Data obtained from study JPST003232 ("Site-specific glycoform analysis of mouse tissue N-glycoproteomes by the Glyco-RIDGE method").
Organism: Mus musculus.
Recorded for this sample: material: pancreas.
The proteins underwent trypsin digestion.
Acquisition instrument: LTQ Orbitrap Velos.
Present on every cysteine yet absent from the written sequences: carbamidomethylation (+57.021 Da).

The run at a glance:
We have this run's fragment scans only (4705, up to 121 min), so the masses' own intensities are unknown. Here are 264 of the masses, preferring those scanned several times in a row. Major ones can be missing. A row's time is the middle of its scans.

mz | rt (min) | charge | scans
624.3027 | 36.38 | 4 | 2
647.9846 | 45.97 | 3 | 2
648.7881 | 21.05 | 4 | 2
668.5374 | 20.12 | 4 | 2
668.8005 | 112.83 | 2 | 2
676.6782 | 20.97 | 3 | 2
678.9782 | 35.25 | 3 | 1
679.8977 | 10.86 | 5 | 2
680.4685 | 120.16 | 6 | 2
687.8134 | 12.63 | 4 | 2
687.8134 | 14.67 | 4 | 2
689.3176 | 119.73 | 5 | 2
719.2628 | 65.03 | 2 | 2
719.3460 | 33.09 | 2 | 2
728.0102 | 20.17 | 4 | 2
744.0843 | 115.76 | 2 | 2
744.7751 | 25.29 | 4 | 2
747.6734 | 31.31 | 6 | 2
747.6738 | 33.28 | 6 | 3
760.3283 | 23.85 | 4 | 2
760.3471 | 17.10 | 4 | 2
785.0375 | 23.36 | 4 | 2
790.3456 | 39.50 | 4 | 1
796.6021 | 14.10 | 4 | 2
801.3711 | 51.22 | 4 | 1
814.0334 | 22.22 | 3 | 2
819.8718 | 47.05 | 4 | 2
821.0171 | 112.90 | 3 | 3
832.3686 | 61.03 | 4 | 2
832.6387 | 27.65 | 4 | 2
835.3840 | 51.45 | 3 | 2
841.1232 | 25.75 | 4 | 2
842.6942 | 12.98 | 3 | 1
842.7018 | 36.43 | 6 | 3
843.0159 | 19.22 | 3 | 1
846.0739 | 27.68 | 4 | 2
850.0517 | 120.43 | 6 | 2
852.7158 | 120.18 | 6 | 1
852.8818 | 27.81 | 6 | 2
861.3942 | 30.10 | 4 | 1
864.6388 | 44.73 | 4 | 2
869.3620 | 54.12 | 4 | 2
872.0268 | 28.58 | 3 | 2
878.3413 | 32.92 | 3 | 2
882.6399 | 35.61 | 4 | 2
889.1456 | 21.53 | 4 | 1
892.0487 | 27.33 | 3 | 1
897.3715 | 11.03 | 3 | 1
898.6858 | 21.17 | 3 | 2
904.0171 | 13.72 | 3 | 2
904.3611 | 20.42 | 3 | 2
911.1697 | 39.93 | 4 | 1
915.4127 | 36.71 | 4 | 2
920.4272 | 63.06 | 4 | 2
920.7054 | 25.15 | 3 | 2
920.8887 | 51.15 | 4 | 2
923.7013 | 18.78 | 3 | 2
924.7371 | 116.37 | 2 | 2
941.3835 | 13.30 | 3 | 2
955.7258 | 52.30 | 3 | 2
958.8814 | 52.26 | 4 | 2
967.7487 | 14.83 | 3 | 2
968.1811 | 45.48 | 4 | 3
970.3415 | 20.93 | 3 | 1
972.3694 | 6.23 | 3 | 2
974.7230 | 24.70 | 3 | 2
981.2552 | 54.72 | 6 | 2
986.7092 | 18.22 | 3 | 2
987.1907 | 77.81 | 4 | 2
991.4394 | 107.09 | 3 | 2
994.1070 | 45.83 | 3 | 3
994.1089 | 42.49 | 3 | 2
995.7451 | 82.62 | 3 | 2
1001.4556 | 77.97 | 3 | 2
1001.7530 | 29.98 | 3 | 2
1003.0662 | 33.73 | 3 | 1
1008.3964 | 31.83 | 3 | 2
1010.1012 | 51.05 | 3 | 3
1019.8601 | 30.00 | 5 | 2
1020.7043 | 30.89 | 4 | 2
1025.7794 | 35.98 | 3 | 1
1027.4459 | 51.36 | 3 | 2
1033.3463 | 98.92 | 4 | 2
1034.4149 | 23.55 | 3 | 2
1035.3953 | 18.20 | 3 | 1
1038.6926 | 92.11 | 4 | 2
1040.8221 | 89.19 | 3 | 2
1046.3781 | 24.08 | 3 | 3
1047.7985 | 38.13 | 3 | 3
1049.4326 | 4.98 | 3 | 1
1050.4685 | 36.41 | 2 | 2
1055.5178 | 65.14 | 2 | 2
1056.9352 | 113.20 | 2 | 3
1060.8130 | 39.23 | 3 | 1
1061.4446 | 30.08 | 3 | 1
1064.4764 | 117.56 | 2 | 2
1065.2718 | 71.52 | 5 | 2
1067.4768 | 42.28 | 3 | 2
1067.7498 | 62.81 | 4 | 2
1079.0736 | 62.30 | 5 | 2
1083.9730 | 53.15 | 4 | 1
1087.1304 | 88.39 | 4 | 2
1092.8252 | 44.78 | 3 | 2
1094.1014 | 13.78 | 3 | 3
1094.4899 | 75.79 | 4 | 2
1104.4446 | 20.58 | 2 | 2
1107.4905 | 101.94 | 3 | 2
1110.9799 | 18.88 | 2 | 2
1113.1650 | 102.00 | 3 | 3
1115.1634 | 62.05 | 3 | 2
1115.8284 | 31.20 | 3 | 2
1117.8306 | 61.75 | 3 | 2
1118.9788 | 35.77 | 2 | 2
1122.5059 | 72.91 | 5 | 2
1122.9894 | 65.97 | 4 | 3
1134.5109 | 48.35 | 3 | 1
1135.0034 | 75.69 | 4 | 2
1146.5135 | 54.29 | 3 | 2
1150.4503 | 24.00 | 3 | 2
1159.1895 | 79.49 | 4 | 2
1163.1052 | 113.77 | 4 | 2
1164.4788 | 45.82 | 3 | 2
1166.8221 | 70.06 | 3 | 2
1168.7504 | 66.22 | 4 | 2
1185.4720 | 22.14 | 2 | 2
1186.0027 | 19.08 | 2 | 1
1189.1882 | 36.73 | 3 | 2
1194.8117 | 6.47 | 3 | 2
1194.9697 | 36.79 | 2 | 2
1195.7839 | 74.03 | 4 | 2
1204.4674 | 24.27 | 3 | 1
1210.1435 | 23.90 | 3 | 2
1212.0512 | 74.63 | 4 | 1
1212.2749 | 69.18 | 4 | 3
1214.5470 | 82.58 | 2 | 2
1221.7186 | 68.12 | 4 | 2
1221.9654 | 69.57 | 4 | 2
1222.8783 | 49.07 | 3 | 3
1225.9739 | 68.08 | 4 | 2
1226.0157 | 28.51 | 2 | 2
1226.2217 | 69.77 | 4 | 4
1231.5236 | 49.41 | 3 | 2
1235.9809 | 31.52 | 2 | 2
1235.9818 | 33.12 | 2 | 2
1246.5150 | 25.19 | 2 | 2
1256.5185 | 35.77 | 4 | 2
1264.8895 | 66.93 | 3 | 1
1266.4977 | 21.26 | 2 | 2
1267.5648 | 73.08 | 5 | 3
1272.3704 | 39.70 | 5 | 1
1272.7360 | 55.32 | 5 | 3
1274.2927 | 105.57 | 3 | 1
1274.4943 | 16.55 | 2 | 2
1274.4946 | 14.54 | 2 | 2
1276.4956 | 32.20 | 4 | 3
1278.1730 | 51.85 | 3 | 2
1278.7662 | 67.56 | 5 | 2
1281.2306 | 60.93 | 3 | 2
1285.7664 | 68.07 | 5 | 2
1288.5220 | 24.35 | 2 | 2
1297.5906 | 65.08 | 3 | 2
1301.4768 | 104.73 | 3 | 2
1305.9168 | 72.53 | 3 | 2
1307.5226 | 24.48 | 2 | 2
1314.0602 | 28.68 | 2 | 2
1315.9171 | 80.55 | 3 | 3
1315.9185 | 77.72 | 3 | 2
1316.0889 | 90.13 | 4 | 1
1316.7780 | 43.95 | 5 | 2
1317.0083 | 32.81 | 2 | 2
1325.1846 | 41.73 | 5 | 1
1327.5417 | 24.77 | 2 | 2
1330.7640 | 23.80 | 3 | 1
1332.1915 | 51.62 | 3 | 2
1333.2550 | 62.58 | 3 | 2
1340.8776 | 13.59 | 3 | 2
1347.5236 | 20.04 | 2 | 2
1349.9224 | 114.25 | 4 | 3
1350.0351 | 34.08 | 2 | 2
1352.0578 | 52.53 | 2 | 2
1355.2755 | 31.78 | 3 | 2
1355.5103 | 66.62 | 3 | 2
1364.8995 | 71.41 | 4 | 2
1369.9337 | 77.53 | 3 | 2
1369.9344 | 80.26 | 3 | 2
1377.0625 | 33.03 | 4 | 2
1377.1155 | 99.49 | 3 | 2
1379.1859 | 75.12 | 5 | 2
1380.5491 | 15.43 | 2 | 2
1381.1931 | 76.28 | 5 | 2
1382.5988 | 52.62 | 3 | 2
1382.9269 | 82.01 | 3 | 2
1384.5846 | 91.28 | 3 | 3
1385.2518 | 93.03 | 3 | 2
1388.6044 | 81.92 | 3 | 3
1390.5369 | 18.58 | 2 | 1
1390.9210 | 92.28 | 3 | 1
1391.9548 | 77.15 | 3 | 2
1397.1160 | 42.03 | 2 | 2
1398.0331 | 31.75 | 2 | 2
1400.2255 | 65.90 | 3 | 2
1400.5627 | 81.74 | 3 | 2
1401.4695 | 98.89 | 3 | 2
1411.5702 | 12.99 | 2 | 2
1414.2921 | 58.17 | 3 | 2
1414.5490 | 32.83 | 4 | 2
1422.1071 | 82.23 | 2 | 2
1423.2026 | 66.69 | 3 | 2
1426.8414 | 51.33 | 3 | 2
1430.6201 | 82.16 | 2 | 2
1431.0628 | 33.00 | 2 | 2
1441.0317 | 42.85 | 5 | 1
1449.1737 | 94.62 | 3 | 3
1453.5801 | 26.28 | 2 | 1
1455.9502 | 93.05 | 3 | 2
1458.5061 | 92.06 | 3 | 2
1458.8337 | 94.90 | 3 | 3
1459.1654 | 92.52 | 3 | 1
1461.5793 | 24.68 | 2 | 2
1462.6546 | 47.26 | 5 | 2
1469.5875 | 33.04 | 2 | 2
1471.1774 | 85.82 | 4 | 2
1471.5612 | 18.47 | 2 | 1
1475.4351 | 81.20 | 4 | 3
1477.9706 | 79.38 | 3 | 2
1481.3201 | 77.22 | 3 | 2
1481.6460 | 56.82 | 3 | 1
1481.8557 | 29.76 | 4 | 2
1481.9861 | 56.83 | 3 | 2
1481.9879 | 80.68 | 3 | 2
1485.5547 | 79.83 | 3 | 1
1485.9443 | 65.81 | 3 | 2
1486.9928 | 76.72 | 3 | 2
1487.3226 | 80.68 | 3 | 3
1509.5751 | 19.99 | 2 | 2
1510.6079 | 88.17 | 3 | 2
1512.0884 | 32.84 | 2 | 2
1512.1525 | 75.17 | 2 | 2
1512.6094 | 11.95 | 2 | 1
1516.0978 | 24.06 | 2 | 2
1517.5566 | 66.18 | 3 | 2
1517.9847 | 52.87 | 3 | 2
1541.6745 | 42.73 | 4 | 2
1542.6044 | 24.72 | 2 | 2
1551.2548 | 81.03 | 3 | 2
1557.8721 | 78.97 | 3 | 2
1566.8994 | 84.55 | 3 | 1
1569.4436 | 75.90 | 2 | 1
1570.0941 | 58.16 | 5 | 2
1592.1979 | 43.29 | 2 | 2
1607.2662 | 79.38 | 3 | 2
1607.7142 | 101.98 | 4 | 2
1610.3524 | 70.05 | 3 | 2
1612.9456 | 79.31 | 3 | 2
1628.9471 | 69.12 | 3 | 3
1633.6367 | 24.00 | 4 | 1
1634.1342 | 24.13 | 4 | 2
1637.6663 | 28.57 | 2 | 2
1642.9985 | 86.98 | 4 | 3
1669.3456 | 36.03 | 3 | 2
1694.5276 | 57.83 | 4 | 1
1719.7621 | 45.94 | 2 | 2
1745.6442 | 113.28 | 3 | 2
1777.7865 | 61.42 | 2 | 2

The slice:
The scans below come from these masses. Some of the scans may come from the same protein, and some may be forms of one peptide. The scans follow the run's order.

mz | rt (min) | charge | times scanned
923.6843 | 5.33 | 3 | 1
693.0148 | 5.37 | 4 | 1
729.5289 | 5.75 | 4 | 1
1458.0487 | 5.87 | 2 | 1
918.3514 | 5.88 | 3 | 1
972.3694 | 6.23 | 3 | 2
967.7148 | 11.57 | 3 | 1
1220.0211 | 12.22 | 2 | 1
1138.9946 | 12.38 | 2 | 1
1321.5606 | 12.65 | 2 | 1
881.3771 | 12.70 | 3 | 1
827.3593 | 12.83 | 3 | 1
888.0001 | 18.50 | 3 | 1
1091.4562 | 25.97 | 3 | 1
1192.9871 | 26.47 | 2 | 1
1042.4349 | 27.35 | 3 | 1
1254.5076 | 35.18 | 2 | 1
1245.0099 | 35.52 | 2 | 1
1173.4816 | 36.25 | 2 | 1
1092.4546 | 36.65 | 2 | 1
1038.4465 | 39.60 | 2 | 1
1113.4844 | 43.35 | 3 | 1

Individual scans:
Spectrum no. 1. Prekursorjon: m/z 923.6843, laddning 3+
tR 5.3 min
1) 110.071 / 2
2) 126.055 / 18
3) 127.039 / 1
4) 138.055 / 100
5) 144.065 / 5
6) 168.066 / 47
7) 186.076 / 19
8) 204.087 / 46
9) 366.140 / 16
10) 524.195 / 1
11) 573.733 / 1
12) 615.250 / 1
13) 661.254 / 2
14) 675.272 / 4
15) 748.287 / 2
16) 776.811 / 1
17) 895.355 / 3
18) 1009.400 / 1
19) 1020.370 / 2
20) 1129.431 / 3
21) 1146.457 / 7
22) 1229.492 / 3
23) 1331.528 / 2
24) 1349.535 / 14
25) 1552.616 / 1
First choice: HN[+1622.5816]FSHCCGK, probable, 90%
Peaks accounted for: 110.071 -> H immonium, 138.055 -> HexNAc fragment, 144.065 -> HexNAc fragment, 168.066 -> HexNAc-2H2O, 186.076 -> HexNAc-H2O, 204.087 -> HexNAc, 366.140 -> HexHexNAc, 524.195 -> y4, 573.733 -> Y0^2, 661.254 -> y5, 675.272 -> Y1^2, 748.287 -> y6, 776.811 -> Y2^2, 895.355 -> y7, 1009.400 -> y8, 1146.457 -> Y0, 1349.535 -> Y1, 1552.616 -> Y2

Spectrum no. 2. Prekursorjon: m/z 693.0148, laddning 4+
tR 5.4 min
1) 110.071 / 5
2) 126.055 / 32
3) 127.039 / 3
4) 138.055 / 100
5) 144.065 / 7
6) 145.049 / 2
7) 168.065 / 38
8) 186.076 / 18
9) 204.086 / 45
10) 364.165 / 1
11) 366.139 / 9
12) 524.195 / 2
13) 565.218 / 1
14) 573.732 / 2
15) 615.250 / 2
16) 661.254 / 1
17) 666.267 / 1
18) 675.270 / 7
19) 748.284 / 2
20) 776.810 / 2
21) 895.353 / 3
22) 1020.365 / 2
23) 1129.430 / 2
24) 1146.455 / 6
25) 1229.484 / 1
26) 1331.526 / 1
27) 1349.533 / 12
First choice: HN[+1622.5816]FSHCCGK, probable, 90%
Peaks accounted for: 110.071 -> H immonium, 138.055 -> HexNAc fragment, 144.065 -> HexNAc fragment, 168.065 -> HexNAc-2H2O, 186.076 -> HexNAc-H2O, 204.086 -> HexNAc, 364.165 -> y3, 366.139 -> HexHexNAc, 524.195 -> y4, 573.732 -> Y0^2, 661.254 -> y5, 675.270 -> Y1^2, 748.284 -> y6, 776.810 -> Y2^2, 895.353 -> y7, 1146.455 -> Y0, 1349.533 -> Y1

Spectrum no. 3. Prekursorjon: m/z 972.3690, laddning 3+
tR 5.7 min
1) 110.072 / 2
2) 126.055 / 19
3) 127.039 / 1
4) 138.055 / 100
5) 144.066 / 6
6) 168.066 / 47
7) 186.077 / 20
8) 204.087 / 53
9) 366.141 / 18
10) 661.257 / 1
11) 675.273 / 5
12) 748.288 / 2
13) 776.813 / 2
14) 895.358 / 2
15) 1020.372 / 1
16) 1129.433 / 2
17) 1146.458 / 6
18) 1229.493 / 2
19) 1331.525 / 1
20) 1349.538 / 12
First choice: HNFSHCCGK plus an N-glycan near 1769 Da; its composition is open, probable, 90%
Peaks accounted for: 110.072 -> H immonium, 138.055 -> HexNAc fragment, 144.066 -> HexNAc fragment, 168.066 -> HexNAc-2H2O, 186.077 -> HexNAc-H2O, 204.087 -> HexNAc, 366.141 -> HexHexNAc, 661.257 -> y5, 675.273 -> Y1^2, 748.288 -> y6, 776.813 -> Y2^2, 895.358 -> y7, 1146.458 -> Y0, 1349.538 -> Y1

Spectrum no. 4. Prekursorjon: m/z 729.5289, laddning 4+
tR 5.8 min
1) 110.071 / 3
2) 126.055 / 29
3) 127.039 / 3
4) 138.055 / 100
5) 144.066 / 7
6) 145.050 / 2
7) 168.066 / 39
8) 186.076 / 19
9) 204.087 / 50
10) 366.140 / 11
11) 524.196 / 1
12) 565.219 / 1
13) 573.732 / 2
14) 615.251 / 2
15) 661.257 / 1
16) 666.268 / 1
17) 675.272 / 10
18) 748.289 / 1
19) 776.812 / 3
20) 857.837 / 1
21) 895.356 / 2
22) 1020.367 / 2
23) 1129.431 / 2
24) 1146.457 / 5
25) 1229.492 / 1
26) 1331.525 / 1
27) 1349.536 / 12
First choice: HNFSHCCGK plus an N-glycan near 1769 Da; its composition is open, probable, 90%
Peaks accounted for: 110.071 -> H immonium, 138.055 -> HexNAc fragment, 144.066 -> HexNAc fragment, 168.066 -> HexNAc-2H2O, 186.076 -> HexNAc-H2O, 204.087 -> HexNAc, 366.140 -> HexHexNAc, 524.196 -> y4, 573.732 -> Y0^2, 661.257 -> y5, 675.272 -> Y1^2, 748.289 -> y6, 776.812 -> Y2^2, 857.837 -> Y3^2, 895.356 -> y7, 1146.457 -> Y0, 1349.536 -> Y1

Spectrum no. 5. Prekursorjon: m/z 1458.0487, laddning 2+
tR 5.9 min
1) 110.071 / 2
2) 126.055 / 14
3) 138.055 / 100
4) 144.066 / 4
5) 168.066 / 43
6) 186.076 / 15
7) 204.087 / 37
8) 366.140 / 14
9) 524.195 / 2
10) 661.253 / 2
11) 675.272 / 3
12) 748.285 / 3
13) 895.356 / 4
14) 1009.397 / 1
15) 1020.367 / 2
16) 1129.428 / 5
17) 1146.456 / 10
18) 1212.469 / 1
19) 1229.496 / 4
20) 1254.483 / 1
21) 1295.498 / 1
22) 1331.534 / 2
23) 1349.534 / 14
First choice: HNFSHCCGK with an N-glycan of about 1769 Da, composition not settled, probable, 90%
Peaks accounted for: 110.071 -> H immonium, 138.055 -> HexNAc fragment, 144.066 -> HexNAc fragment, 168.066 -> HexNAc-2H2O, 186.076 -> HexNAc-H2O, 204.087 -> HexNAc, 366.140 -> HexHexNAc, 524.195 -> y4, 661.253 -> y5, 675.272 -> Y1^2, 748.285 -> y6, 895.356 -> y7, 1009.397 -> y8, 1146.456 -> Y0, 1349.534 -> Y1

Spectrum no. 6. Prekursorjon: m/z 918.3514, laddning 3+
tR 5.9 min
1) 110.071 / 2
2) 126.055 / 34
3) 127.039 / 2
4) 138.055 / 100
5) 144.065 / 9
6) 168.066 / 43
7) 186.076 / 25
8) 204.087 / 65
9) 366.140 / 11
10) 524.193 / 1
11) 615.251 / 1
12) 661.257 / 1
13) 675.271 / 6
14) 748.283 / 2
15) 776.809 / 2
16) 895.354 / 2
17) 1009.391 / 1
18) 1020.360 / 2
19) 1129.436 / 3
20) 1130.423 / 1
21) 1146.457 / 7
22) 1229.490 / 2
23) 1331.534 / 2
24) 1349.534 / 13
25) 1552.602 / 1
First choice: HNFSHCCGK plus an N-glycan near 1607 Da; its composition is open, probable, 90%
Peaks accounted for: 110.071 -> H immonium, 138.055 -> HexNAc fragment, 144.065 -> HexNAc fragment, 168.066 -> HexNAc-2H2O, 186.076 -> HexNAc-H2O, 204.087 -> HexNAc, 366.140 -> HexHexNAc, 524.193 -> y4, 661.257 -> y5, 675.271 -> Y1^2, 748.283 -> y6, 776.809 -> Y2^2, 895.354 -> y7, 1009.391 -> y8, 1146.457 -> Y0, 1349.534 -> Y1, 1552.602 -> Y2

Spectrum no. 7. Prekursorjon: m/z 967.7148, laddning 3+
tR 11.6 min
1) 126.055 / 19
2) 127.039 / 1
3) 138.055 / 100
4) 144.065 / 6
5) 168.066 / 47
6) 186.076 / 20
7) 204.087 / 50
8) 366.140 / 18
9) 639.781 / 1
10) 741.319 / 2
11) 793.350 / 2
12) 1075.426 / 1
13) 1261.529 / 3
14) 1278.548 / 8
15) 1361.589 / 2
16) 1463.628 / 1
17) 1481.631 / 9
First choice: no reliable match

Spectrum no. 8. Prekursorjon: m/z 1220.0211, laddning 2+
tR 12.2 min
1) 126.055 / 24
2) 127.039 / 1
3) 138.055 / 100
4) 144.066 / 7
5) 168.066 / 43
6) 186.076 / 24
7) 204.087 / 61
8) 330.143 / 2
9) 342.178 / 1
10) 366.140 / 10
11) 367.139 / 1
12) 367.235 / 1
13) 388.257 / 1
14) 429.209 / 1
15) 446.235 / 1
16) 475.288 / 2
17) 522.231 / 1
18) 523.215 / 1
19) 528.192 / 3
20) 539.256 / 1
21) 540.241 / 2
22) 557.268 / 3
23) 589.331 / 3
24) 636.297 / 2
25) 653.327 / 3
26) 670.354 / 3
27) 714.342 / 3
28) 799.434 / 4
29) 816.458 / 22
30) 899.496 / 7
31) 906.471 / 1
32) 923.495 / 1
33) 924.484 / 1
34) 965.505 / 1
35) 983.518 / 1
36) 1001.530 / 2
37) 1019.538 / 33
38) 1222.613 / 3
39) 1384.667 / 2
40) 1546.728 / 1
First choice: LN[+1622.5816]NSQIK, probable, 90%
Peaks accounted for: 138.055 -> HexNAc fragment, 144.066 -> HexNAc fragment, 168.066 -> HexNAc-2H2O, 186.076 -> HexNAc-H2O, 204.087 -> HexNAc, 330.143 -> internal NSQ, 342.178 -> b3, 366.140 -> HexHexNAc, 388.257 -> y3, 429.209 -> b4, 475.288 -> y4, 528.192 -> Hex2HexNAc, 539.256 -> b5-18, 540.241 -> b5-17, 557.268 -> b5, 589.331 -> y5, 653.327 -> b6-17, 670.354 -> b6, 816.458 -> Y0, 1019.538 -> Y1, 1222.613 -> Y2, 1384.667 -> Y3, 1546.728 -> Y4

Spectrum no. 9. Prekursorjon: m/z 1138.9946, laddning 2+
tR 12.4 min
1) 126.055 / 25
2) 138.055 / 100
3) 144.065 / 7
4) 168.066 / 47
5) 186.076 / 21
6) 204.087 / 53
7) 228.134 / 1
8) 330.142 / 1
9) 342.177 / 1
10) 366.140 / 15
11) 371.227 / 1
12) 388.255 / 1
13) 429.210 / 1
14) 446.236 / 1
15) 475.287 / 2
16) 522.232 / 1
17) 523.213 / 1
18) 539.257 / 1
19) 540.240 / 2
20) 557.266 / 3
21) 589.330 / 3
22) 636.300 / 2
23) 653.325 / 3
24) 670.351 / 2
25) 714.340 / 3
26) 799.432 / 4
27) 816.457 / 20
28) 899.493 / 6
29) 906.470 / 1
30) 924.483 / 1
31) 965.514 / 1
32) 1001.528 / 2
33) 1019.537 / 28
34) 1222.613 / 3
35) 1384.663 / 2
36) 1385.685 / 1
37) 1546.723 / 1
First choice: LN[+1460.5288]NSQIK, probable, 90%
Peaks accounted for: 138.055 -> HexNAc fragment, 144.065 -> HexNAc fragment, 168.066 -> HexNAc-2H2O, 186.076 -> HexNAc-H2O, 204.087 -> HexNAc, 228.134 -> b2, 330.142 -> internal NSQ, 342.177 -> b3, 366.140 -> HexHexNAc, 371.227 -> y3-17, 388.255 -> y3, 429.210 -> b4, 475.287 -> y4, 539.257 -> b5-18, 540.240 -> b5-17, 557.266 -> b5, 589.330 -> y5, 653.325 -> b6-17, 670.351 -> b6, 816.457 -> Y0, 1019.537 -> Y1, 1222.613 -> Y2, 1384.663 -> Y3, 1546.723 -> Y4

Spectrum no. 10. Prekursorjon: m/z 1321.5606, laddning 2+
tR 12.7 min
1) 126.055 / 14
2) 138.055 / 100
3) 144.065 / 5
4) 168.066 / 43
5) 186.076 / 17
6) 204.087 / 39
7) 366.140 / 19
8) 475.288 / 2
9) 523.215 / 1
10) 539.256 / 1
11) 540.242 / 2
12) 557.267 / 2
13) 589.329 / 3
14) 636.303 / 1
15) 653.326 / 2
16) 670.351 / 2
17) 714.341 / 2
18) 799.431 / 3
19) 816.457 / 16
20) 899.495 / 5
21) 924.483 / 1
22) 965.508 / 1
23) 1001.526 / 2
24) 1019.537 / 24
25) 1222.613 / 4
First choice: LN[+1825.6610]NSQIK, probable, 90%
Peaks accounted for: 138.055 -> HexNAc fragment, 144.065 -> HexNAc fragment, 168.066 -> HexNAc-2H2O, 186.076 -> HexNAc-H2O, 204.087 -> HexNAc, 366.140 -> HexHexNAc, 475.288 -> y4, 539.256 -> b5-18, 540.242 -> b5-17, 557.267 -> b5, 589.329 -> y5, 653.326 -> b6-17, 670.351 -> b6, 816.457 -> Y0, 1019.537 -> Y1, 1222.613 -> Y2

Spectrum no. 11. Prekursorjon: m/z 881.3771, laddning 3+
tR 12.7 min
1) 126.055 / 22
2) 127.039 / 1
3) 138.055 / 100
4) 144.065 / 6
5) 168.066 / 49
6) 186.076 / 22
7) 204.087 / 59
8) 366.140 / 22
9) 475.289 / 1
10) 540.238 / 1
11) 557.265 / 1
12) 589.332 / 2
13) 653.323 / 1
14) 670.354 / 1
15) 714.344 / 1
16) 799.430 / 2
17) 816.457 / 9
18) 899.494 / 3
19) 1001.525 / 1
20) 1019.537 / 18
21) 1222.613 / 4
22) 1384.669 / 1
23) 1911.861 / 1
First choice: LN[+1825.6610]NSQIK, probable, 90%
Peaks accounted for: 138.055 -> HexNAc fragment, 144.065 -> HexNAc fragment, 168.066 -> HexNAc-2H2O, 186.076 -> HexNAc-H2O, 204.087 -> HexNAc, 366.140 -> HexHexNAc, 475.289 -> y4, 540.238 -> b5-17, 557.265 -> b5, 589.332 -> y5, 653.323 -> b6-17, 670.354 -> b6, 816.457 -> Y0, 1019.537 -> Y1, 1222.613 -> Y2, 1384.669 -> Y3

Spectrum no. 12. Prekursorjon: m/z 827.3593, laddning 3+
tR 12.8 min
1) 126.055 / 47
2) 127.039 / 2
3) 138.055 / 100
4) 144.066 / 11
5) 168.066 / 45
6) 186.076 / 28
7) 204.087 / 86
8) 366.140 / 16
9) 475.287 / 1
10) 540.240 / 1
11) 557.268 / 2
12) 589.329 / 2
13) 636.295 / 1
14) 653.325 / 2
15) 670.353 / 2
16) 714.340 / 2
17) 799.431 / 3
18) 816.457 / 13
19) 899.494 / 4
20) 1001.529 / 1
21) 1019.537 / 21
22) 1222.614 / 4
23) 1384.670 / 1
First choice: LN[+1663.6082]NSQIK, probable, 90%
Peaks accounted for: 138.055 -> HexNAc fragment, 144.066 -> HexNAc fragment, 168.066 -> HexNAc-2H2O, 186.076 -> HexNAc-H2O, 204.087 -> HexNAc, 366.140 -> HexHexNAc, 475.287 -> y4, 540.240 -> b5-17, 557.268 -> b5, 589.329 -> y5, 653.325 -> b6-17, 670.353 -> b6, 816.457 -> Y0, 1019.537 -> Y1, 1222.614 -> Y2, 1384.670 -> Y3

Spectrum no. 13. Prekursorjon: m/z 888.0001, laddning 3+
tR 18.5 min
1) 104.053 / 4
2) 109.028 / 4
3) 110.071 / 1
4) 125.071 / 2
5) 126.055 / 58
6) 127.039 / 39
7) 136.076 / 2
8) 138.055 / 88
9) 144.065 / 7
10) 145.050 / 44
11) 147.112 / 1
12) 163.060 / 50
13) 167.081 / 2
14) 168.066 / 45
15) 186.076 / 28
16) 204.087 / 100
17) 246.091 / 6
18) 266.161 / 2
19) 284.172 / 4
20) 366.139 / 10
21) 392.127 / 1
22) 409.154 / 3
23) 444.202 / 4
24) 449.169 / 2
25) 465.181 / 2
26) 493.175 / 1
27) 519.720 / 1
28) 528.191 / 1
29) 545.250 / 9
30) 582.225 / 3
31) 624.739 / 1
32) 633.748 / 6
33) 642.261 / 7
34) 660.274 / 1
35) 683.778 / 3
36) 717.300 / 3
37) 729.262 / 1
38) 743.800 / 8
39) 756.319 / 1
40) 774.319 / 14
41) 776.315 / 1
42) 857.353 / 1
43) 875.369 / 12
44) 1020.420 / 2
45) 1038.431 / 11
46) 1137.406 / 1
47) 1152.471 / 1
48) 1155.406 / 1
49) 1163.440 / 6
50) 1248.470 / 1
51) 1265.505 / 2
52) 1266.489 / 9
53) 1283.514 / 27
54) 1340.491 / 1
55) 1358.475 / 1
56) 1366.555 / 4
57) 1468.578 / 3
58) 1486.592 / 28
First choice: MN[+1378.4757]YTGGDTCHK, probable, 90%
Peaks accounted for: 104.053 -> M immonium, 110.071 -> H immonium, 136.076 -> Y immonium, 138.055 -> HexNAc fragment, 144.065 -> HexNAc fragment, 147.112 -> y1, 168.066 -> HexNAc-2H2O, 186.076 -> HexNAc-H2O, 204.087 -> HexNAc, 246.091 -> b2, 266.161 -> y2-18, 284.172 -> y2, 366.139 -> HexHexNAc, 392.127 -> b3-17, 409.154 -> b3, 444.202 -> y3, 493.175 -> b4-17, 519.720 -> y9^2, 528.191 -> Hex2HexNAc, 545.250 -> y4, 642.261 -> y5-18, 660.274 -> y5, 717.300 -> y6, 743.800 -> Y1^2, 774.319 -> y7, 857.353 -> y8-18, 875.369 -> y8, 1020.420 -> y9-18, 1038.431 -> y9, 1137.406 -> b10, 1152.471 -> y10, 1283.514 -> Y0, 1486.592 -> Y1

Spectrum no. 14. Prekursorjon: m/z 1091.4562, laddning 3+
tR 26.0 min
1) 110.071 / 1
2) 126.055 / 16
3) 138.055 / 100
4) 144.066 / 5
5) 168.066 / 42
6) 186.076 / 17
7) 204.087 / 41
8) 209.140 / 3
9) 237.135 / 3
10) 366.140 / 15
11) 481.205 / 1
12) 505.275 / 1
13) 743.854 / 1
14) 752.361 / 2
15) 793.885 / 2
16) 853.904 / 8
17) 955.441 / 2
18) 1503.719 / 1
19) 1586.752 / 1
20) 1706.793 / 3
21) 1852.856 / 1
First choice: HVEDKFN[+1768.6395]ETTQR, probable, 90%
Peaks accounted for: 110.071 -> H immonium, 138.055 -> HexNAc fragment, 144.066 -> HexNAc fragment, 168.066 -> HexNAc-2H2O, 186.076 -> HexNAc-H2O, 204.087 -> HexNAc, 209.140 -> a2, 237.135 -> b2, 366.140 -> HexHexNAc, 481.205 -> b4, 505.275 -> y4, 752.361 -> Y0^2, 853.904 -> Y1^2, 955.441 -> Y2^2, 1503.719 -> Y0, 1706.793 -> Y1, 1852.856 -> Y1+Fuc

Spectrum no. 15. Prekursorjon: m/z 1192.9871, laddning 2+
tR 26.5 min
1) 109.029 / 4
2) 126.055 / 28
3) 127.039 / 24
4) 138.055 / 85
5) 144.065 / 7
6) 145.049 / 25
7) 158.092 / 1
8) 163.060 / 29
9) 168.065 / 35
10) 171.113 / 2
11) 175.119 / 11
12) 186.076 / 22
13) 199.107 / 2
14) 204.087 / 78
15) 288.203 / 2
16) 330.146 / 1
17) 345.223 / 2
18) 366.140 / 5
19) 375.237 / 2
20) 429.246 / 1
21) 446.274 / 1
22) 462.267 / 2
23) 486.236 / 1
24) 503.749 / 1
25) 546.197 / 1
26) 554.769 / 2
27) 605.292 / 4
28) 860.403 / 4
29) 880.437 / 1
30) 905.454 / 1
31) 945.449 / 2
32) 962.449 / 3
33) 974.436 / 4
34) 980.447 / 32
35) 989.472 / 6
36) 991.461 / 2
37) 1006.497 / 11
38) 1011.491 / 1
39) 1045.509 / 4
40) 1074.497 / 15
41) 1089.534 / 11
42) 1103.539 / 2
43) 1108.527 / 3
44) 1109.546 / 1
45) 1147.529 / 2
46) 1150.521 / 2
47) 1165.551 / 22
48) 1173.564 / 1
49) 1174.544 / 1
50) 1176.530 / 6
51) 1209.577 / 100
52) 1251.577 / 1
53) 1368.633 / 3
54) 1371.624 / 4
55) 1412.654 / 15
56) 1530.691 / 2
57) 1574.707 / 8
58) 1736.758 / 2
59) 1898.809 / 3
First choice: TPMTN[+1378.4757]SSIR, probable, 90%
Peaks accounted for: 138.055 -> HexNAc fragment, 144.065 -> HexNAc fragment, 158.092 -> y1-17, 168.065 -> HexNAc-2H2O, 171.113 -> a2, 175.119 -> y1, 186.076 -> HexNAc-H2O, 199.107 -> b2, 204.087 -> HexNAc, 288.203 -> y2, 330.146 -> b3, 366.140 -> HexHexNAc, 375.237 -> y3, 462.267 -> y4, 503.749 -> Y0^2, 605.292 -> Y1^2, 905.454 -> y8, 1006.497 -> Y0, 1209.577 -> Y1, 1412.654 -> Y2, 1574.707 -> Y3, 1736.758 -> Y4, 1898.809 -> Y5

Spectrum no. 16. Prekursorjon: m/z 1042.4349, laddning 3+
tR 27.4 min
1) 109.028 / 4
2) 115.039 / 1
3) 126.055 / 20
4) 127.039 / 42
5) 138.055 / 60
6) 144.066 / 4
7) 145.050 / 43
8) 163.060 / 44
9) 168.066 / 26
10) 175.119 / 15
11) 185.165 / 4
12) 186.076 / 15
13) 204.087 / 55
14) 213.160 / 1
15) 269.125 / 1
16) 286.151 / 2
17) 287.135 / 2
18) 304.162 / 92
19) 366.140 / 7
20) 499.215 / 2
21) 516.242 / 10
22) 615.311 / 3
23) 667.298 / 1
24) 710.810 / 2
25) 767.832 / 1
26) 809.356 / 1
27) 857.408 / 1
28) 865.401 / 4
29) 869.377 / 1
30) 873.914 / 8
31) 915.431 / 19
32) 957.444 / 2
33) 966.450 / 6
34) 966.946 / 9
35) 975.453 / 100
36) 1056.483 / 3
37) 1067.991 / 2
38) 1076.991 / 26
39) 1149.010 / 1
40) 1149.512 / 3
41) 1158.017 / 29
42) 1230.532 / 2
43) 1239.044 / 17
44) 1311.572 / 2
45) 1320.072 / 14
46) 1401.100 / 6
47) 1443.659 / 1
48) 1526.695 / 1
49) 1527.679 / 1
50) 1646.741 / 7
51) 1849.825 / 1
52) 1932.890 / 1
First choice: VIN[+1378.4757]SSSNCNRVPDER, probable, 90%
Peaks accounted for: 138.055 -> HexNAc fragment, 144.066 -> HexNAc fragment, 168.066 -> HexNAc-2H2O, 175.119 -> y1, 185.165 -> a2, 186.076 -> HexNAc-H2O, 204.087 -> HexNAc, 213.160 -> b2, 286.151 -> y2-18, 287.135 -> y2-17, 304.162 -> y2, 366.140 -> HexHexNAc, 499.215 -> y4-17, 516.242 -> y4, 615.311 -> y5, 667.298 -> y11^2, 710.810 -> y12^2, 767.832 -> y13^2, 873.914 -> Y0^2, 975.453 -> Y1^2, 1076.991 -> Y2^2, 1158.017 -> Y3^2, 1239.044 -> Y4^2, 1320.072 -> Y5^2, 1443.659 -> b13

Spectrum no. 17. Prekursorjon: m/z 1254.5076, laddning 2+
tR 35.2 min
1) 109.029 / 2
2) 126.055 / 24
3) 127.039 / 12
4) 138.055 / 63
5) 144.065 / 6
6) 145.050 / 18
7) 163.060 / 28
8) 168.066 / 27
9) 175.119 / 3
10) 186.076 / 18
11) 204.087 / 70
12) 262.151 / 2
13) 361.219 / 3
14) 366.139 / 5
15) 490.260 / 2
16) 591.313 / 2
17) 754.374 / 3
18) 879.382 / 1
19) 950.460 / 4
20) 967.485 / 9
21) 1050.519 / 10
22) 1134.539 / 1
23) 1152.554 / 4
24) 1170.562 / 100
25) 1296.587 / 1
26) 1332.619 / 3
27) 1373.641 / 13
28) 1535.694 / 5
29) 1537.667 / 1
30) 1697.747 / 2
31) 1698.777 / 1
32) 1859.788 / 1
First choice: VN[+1540.5285]YTEVSR, probable, 90%
Peaks accounted for: 138.055 -> HexNAc fragment, 144.065 -> HexNAc fragment, 168.066 -> HexNAc-2H2O, 175.119 -> y1, 186.076 -> HexNAc-H2O, 204.087 -> HexNAc, 262.151 -> y2, 361.219 -> y3, 366.139 -> HexHexNAc, 490.260 -> y4, 591.313 -> y5, 754.374 -> y6, 967.485 -> Y0, 1170.562 -> Y1, 1373.641 -> Y2, 1535.694 -> Y3, 1697.747 -> Y4, 1859.788 -> Y5

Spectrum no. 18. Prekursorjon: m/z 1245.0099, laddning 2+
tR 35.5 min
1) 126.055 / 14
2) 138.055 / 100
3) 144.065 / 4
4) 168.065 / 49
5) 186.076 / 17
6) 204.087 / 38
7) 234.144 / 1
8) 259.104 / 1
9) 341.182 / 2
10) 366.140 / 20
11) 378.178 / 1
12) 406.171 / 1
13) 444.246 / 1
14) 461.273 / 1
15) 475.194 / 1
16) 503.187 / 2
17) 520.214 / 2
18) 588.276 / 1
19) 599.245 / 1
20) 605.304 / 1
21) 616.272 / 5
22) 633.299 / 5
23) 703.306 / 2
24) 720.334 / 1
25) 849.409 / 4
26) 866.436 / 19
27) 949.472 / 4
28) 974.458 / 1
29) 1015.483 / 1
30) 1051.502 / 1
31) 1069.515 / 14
First choice: GSNFN[+1622.5816]ISK, probable, 90%
Peaks accounted for: 138.055 -> HexNAc fragment, 144.065 -> HexNAc fragment, 168.065 -> HexNAc-2H2O, 186.076 -> HexNAc-H2O, 204.087 -> HexNAc, 234.144 -> y2, 259.104 -> b3, 366.140 -> HexHexNAc, 378.178 -> a4, 406.171 -> b4, 444.246 -> y4-17, 461.273 -> y4, 503.187 -> b5-17, 520.214 -> b5, 605.304 -> a6, 616.272 -> b6-17, 633.299 -> b6, 703.306 -> b7-17, 720.334 -> b7, 866.436 -> Y0, 1069.515 -> Y1

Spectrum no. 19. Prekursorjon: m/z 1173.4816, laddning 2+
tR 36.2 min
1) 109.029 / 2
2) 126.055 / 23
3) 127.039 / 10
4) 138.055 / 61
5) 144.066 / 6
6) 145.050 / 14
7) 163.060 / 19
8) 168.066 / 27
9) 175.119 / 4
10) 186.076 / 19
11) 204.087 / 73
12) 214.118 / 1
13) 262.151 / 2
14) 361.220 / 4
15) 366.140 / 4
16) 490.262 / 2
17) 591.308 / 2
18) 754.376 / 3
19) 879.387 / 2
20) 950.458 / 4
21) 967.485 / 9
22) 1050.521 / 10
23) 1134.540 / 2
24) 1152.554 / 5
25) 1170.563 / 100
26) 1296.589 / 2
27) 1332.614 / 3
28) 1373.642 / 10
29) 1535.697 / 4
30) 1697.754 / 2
First choice: VN[+1378.4757]YTEVSR, probable, 90%
Peaks accounted for: 138.055 -> HexNAc fragment, 144.066 -> HexNAc fragment, 168.066 -> HexNAc-2H2O, 175.119 -> y1, 186.076 -> HexNAc-H2O, 204.087 -> HexNAc, 214.118 -> b2, 262.151 -> y2, 361.220 -> y3, 366.140 -> HexHexNAc, 490.262 -> y4, 591.308 -> y5, 754.376 -> y6, 967.485 -> Y0, 1170.563 -> Y1, 1373.642 -> Y2, 1535.697 -> Y3, 1697.754 -> Y4

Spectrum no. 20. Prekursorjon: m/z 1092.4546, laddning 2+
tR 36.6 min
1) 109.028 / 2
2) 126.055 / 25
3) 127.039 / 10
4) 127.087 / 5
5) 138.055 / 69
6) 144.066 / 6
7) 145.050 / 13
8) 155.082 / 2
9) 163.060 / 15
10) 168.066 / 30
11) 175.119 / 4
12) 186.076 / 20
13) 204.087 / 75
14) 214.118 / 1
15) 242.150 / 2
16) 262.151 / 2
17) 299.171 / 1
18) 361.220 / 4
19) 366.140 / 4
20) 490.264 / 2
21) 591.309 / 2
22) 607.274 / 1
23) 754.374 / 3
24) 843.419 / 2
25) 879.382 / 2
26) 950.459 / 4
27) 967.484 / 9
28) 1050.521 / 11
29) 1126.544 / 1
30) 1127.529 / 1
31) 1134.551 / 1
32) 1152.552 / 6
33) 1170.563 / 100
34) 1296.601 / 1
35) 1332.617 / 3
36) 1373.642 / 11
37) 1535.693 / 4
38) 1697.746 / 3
First choice: VN[+1216.4229]YTEVSR, probable, 90%
Peaks accounted for: 138.055 -> HexNAc fragment, 144.066 -> HexNAc fragment, 168.066 -> HexNAc-2H2O, 175.119 -> y1, 186.076 -> HexNAc-H2O, 204.087 -> HexNAc, 214.118 -> b2, 262.151 -> y2, 361.220 -> y3, 366.140 -> HexHexNAc, 490.264 -> y4, 591.309 -> y5, 607.274 -> b5, 754.374 -> y6, 967.484 -> Y0, 1170.563 -> Y1, 1373.642 -> Y2, 1535.693 -> Y3, 1697.746 -> Y4

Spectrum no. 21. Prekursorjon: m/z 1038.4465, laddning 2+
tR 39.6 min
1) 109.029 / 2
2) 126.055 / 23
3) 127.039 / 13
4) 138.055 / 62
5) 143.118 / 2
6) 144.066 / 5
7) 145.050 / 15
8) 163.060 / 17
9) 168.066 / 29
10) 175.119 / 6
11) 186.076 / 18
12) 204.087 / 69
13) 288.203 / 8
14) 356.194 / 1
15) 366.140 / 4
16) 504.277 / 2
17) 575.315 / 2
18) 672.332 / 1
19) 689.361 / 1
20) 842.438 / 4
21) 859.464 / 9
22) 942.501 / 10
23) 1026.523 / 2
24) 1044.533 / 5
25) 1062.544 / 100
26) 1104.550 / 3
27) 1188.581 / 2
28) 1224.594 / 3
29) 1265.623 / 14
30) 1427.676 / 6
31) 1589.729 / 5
First choice: IGN[+1216.4229]ASELR, probable, 90%
Peaks accounted for: 138.055 -> HexNAc fragment, 143.118 -> a2, 144.066 -> HexNAc fragment, 168.066 -> HexNAc-2H2O, 175.119 -> y1, 186.076 -> HexNAc-H2O, 204.087 -> HexNAc, 288.203 -> y2, 356.194 -> b4, 366.140 -> HexHexNAc, 504.277 -> y4, 575.315 -> y5, 672.332 -> y6-17, 689.361 -> y6, 859.464 -> Y0, 1062.544 -> Y1, 1265.623 -> Y2, 1427.676 -> Y3, 1589.729 -> Y4

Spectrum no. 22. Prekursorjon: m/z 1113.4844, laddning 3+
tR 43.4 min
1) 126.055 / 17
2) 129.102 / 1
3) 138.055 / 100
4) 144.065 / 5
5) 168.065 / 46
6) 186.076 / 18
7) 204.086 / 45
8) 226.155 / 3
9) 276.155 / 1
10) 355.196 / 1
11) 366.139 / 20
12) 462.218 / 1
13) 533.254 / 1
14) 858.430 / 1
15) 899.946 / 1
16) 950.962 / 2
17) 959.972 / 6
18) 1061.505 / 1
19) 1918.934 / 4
First choice: EAN[+1622.5816]QTQLREIAGEEK, probable, 90%
Peaks accounted for: 129.102 -> y1-18, 138.055 -> HexNAc fragment, 144.065 -> HexNAc fragment, 168.065 -> HexNAc-2H2O, 186.076 -> HexNAc-H2O, 204.086 -> HexNAc, 276.155 -> y2, 366.139 -> HexHexNAc, 462.218 -> y4, 533.254 -> y5, 858.430 -> Y0^2, 959.972 -> Y1^2, 1061.505 -> Y2^2, 1918.934 -> Y1

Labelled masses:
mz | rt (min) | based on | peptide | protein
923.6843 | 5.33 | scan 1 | HN[+1622.5816]FSHCCGK | Afm
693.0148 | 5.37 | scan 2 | HN[+1622.5816]FSHCCGK | Afm
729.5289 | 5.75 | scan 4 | HNFSHCCGK carrying about 1769 Da of N-glycan of unsettled composition | Afm
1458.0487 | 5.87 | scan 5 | HNFSHCCGK, glycosylated (about 1769 Da of glycan, composition uncertain) | Afm
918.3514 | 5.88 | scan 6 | HNFSHCCGK, glycosylated (about 1607 Da of glycan, composition uncertain) | Afm
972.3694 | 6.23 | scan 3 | HNFSHCCGK plus an N-glycan near 1769 Da; its composition is open | Afm
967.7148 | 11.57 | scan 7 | unknown | -
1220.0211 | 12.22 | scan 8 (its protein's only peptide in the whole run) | LN[+1622.5816]NSQIK | Lamp2 (rests on one peptide)
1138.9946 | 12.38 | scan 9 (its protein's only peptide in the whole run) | LN[+1460.5288]NSQIK | Lamp2 (rests on one peptide)
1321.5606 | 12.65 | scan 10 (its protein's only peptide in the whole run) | LN[+1825.6610]NSQIK | Lamp2 (rests on one peptide)
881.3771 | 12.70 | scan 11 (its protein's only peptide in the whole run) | LN[+1825.6610]NSQIK | Lamp2 (rests on one peptide)
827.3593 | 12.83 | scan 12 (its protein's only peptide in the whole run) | LN[+1663.6082]NSQIK | Lamp2 (rests on one peptide)
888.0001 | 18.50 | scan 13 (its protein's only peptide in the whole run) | MN[+1378.4757]YTGGDTCHK | Igf2r (rests on one peptide)
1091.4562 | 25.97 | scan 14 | HVEDKFN[+1768.6395]ETTQR | Afm
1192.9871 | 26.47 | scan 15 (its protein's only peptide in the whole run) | TPMTN[+1378.4757]SSIR | Gns (rests on one peptide)
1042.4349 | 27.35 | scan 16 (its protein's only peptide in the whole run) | VIN[+1378.4757]SSSNCNRVPDER | Edem1 (rests on one peptide)
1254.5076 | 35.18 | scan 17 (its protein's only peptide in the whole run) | VN[+1540.5285]YTEVSR | Naga (rests on one peptide)
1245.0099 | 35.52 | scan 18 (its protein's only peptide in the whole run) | GSNFN[+1622.5816]ISK | Klkb1 (rests on one peptide)
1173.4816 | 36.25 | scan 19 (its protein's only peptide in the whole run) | VN[+1378.4757]YTEVSR | Naga (rests on one peptide)
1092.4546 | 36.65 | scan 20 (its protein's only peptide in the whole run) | VN[+1216.4229]YTEVSR | Naga (rests on one peptide)
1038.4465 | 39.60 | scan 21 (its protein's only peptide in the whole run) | IGN[+1216.4229]ASELR | Stk17b (rests on one peptide)
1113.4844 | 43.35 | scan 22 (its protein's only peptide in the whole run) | EAN[+1622.5816]QTQLREIAGEEK | Col6a6 (rests on one peptide)

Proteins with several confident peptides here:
- Scans 1, 2, 3, 4, 5, 6 and 14: 2 peptides of Afamin (Afm, O89020). These scans cover residues 108-116 and 396-407 of its 608 residues.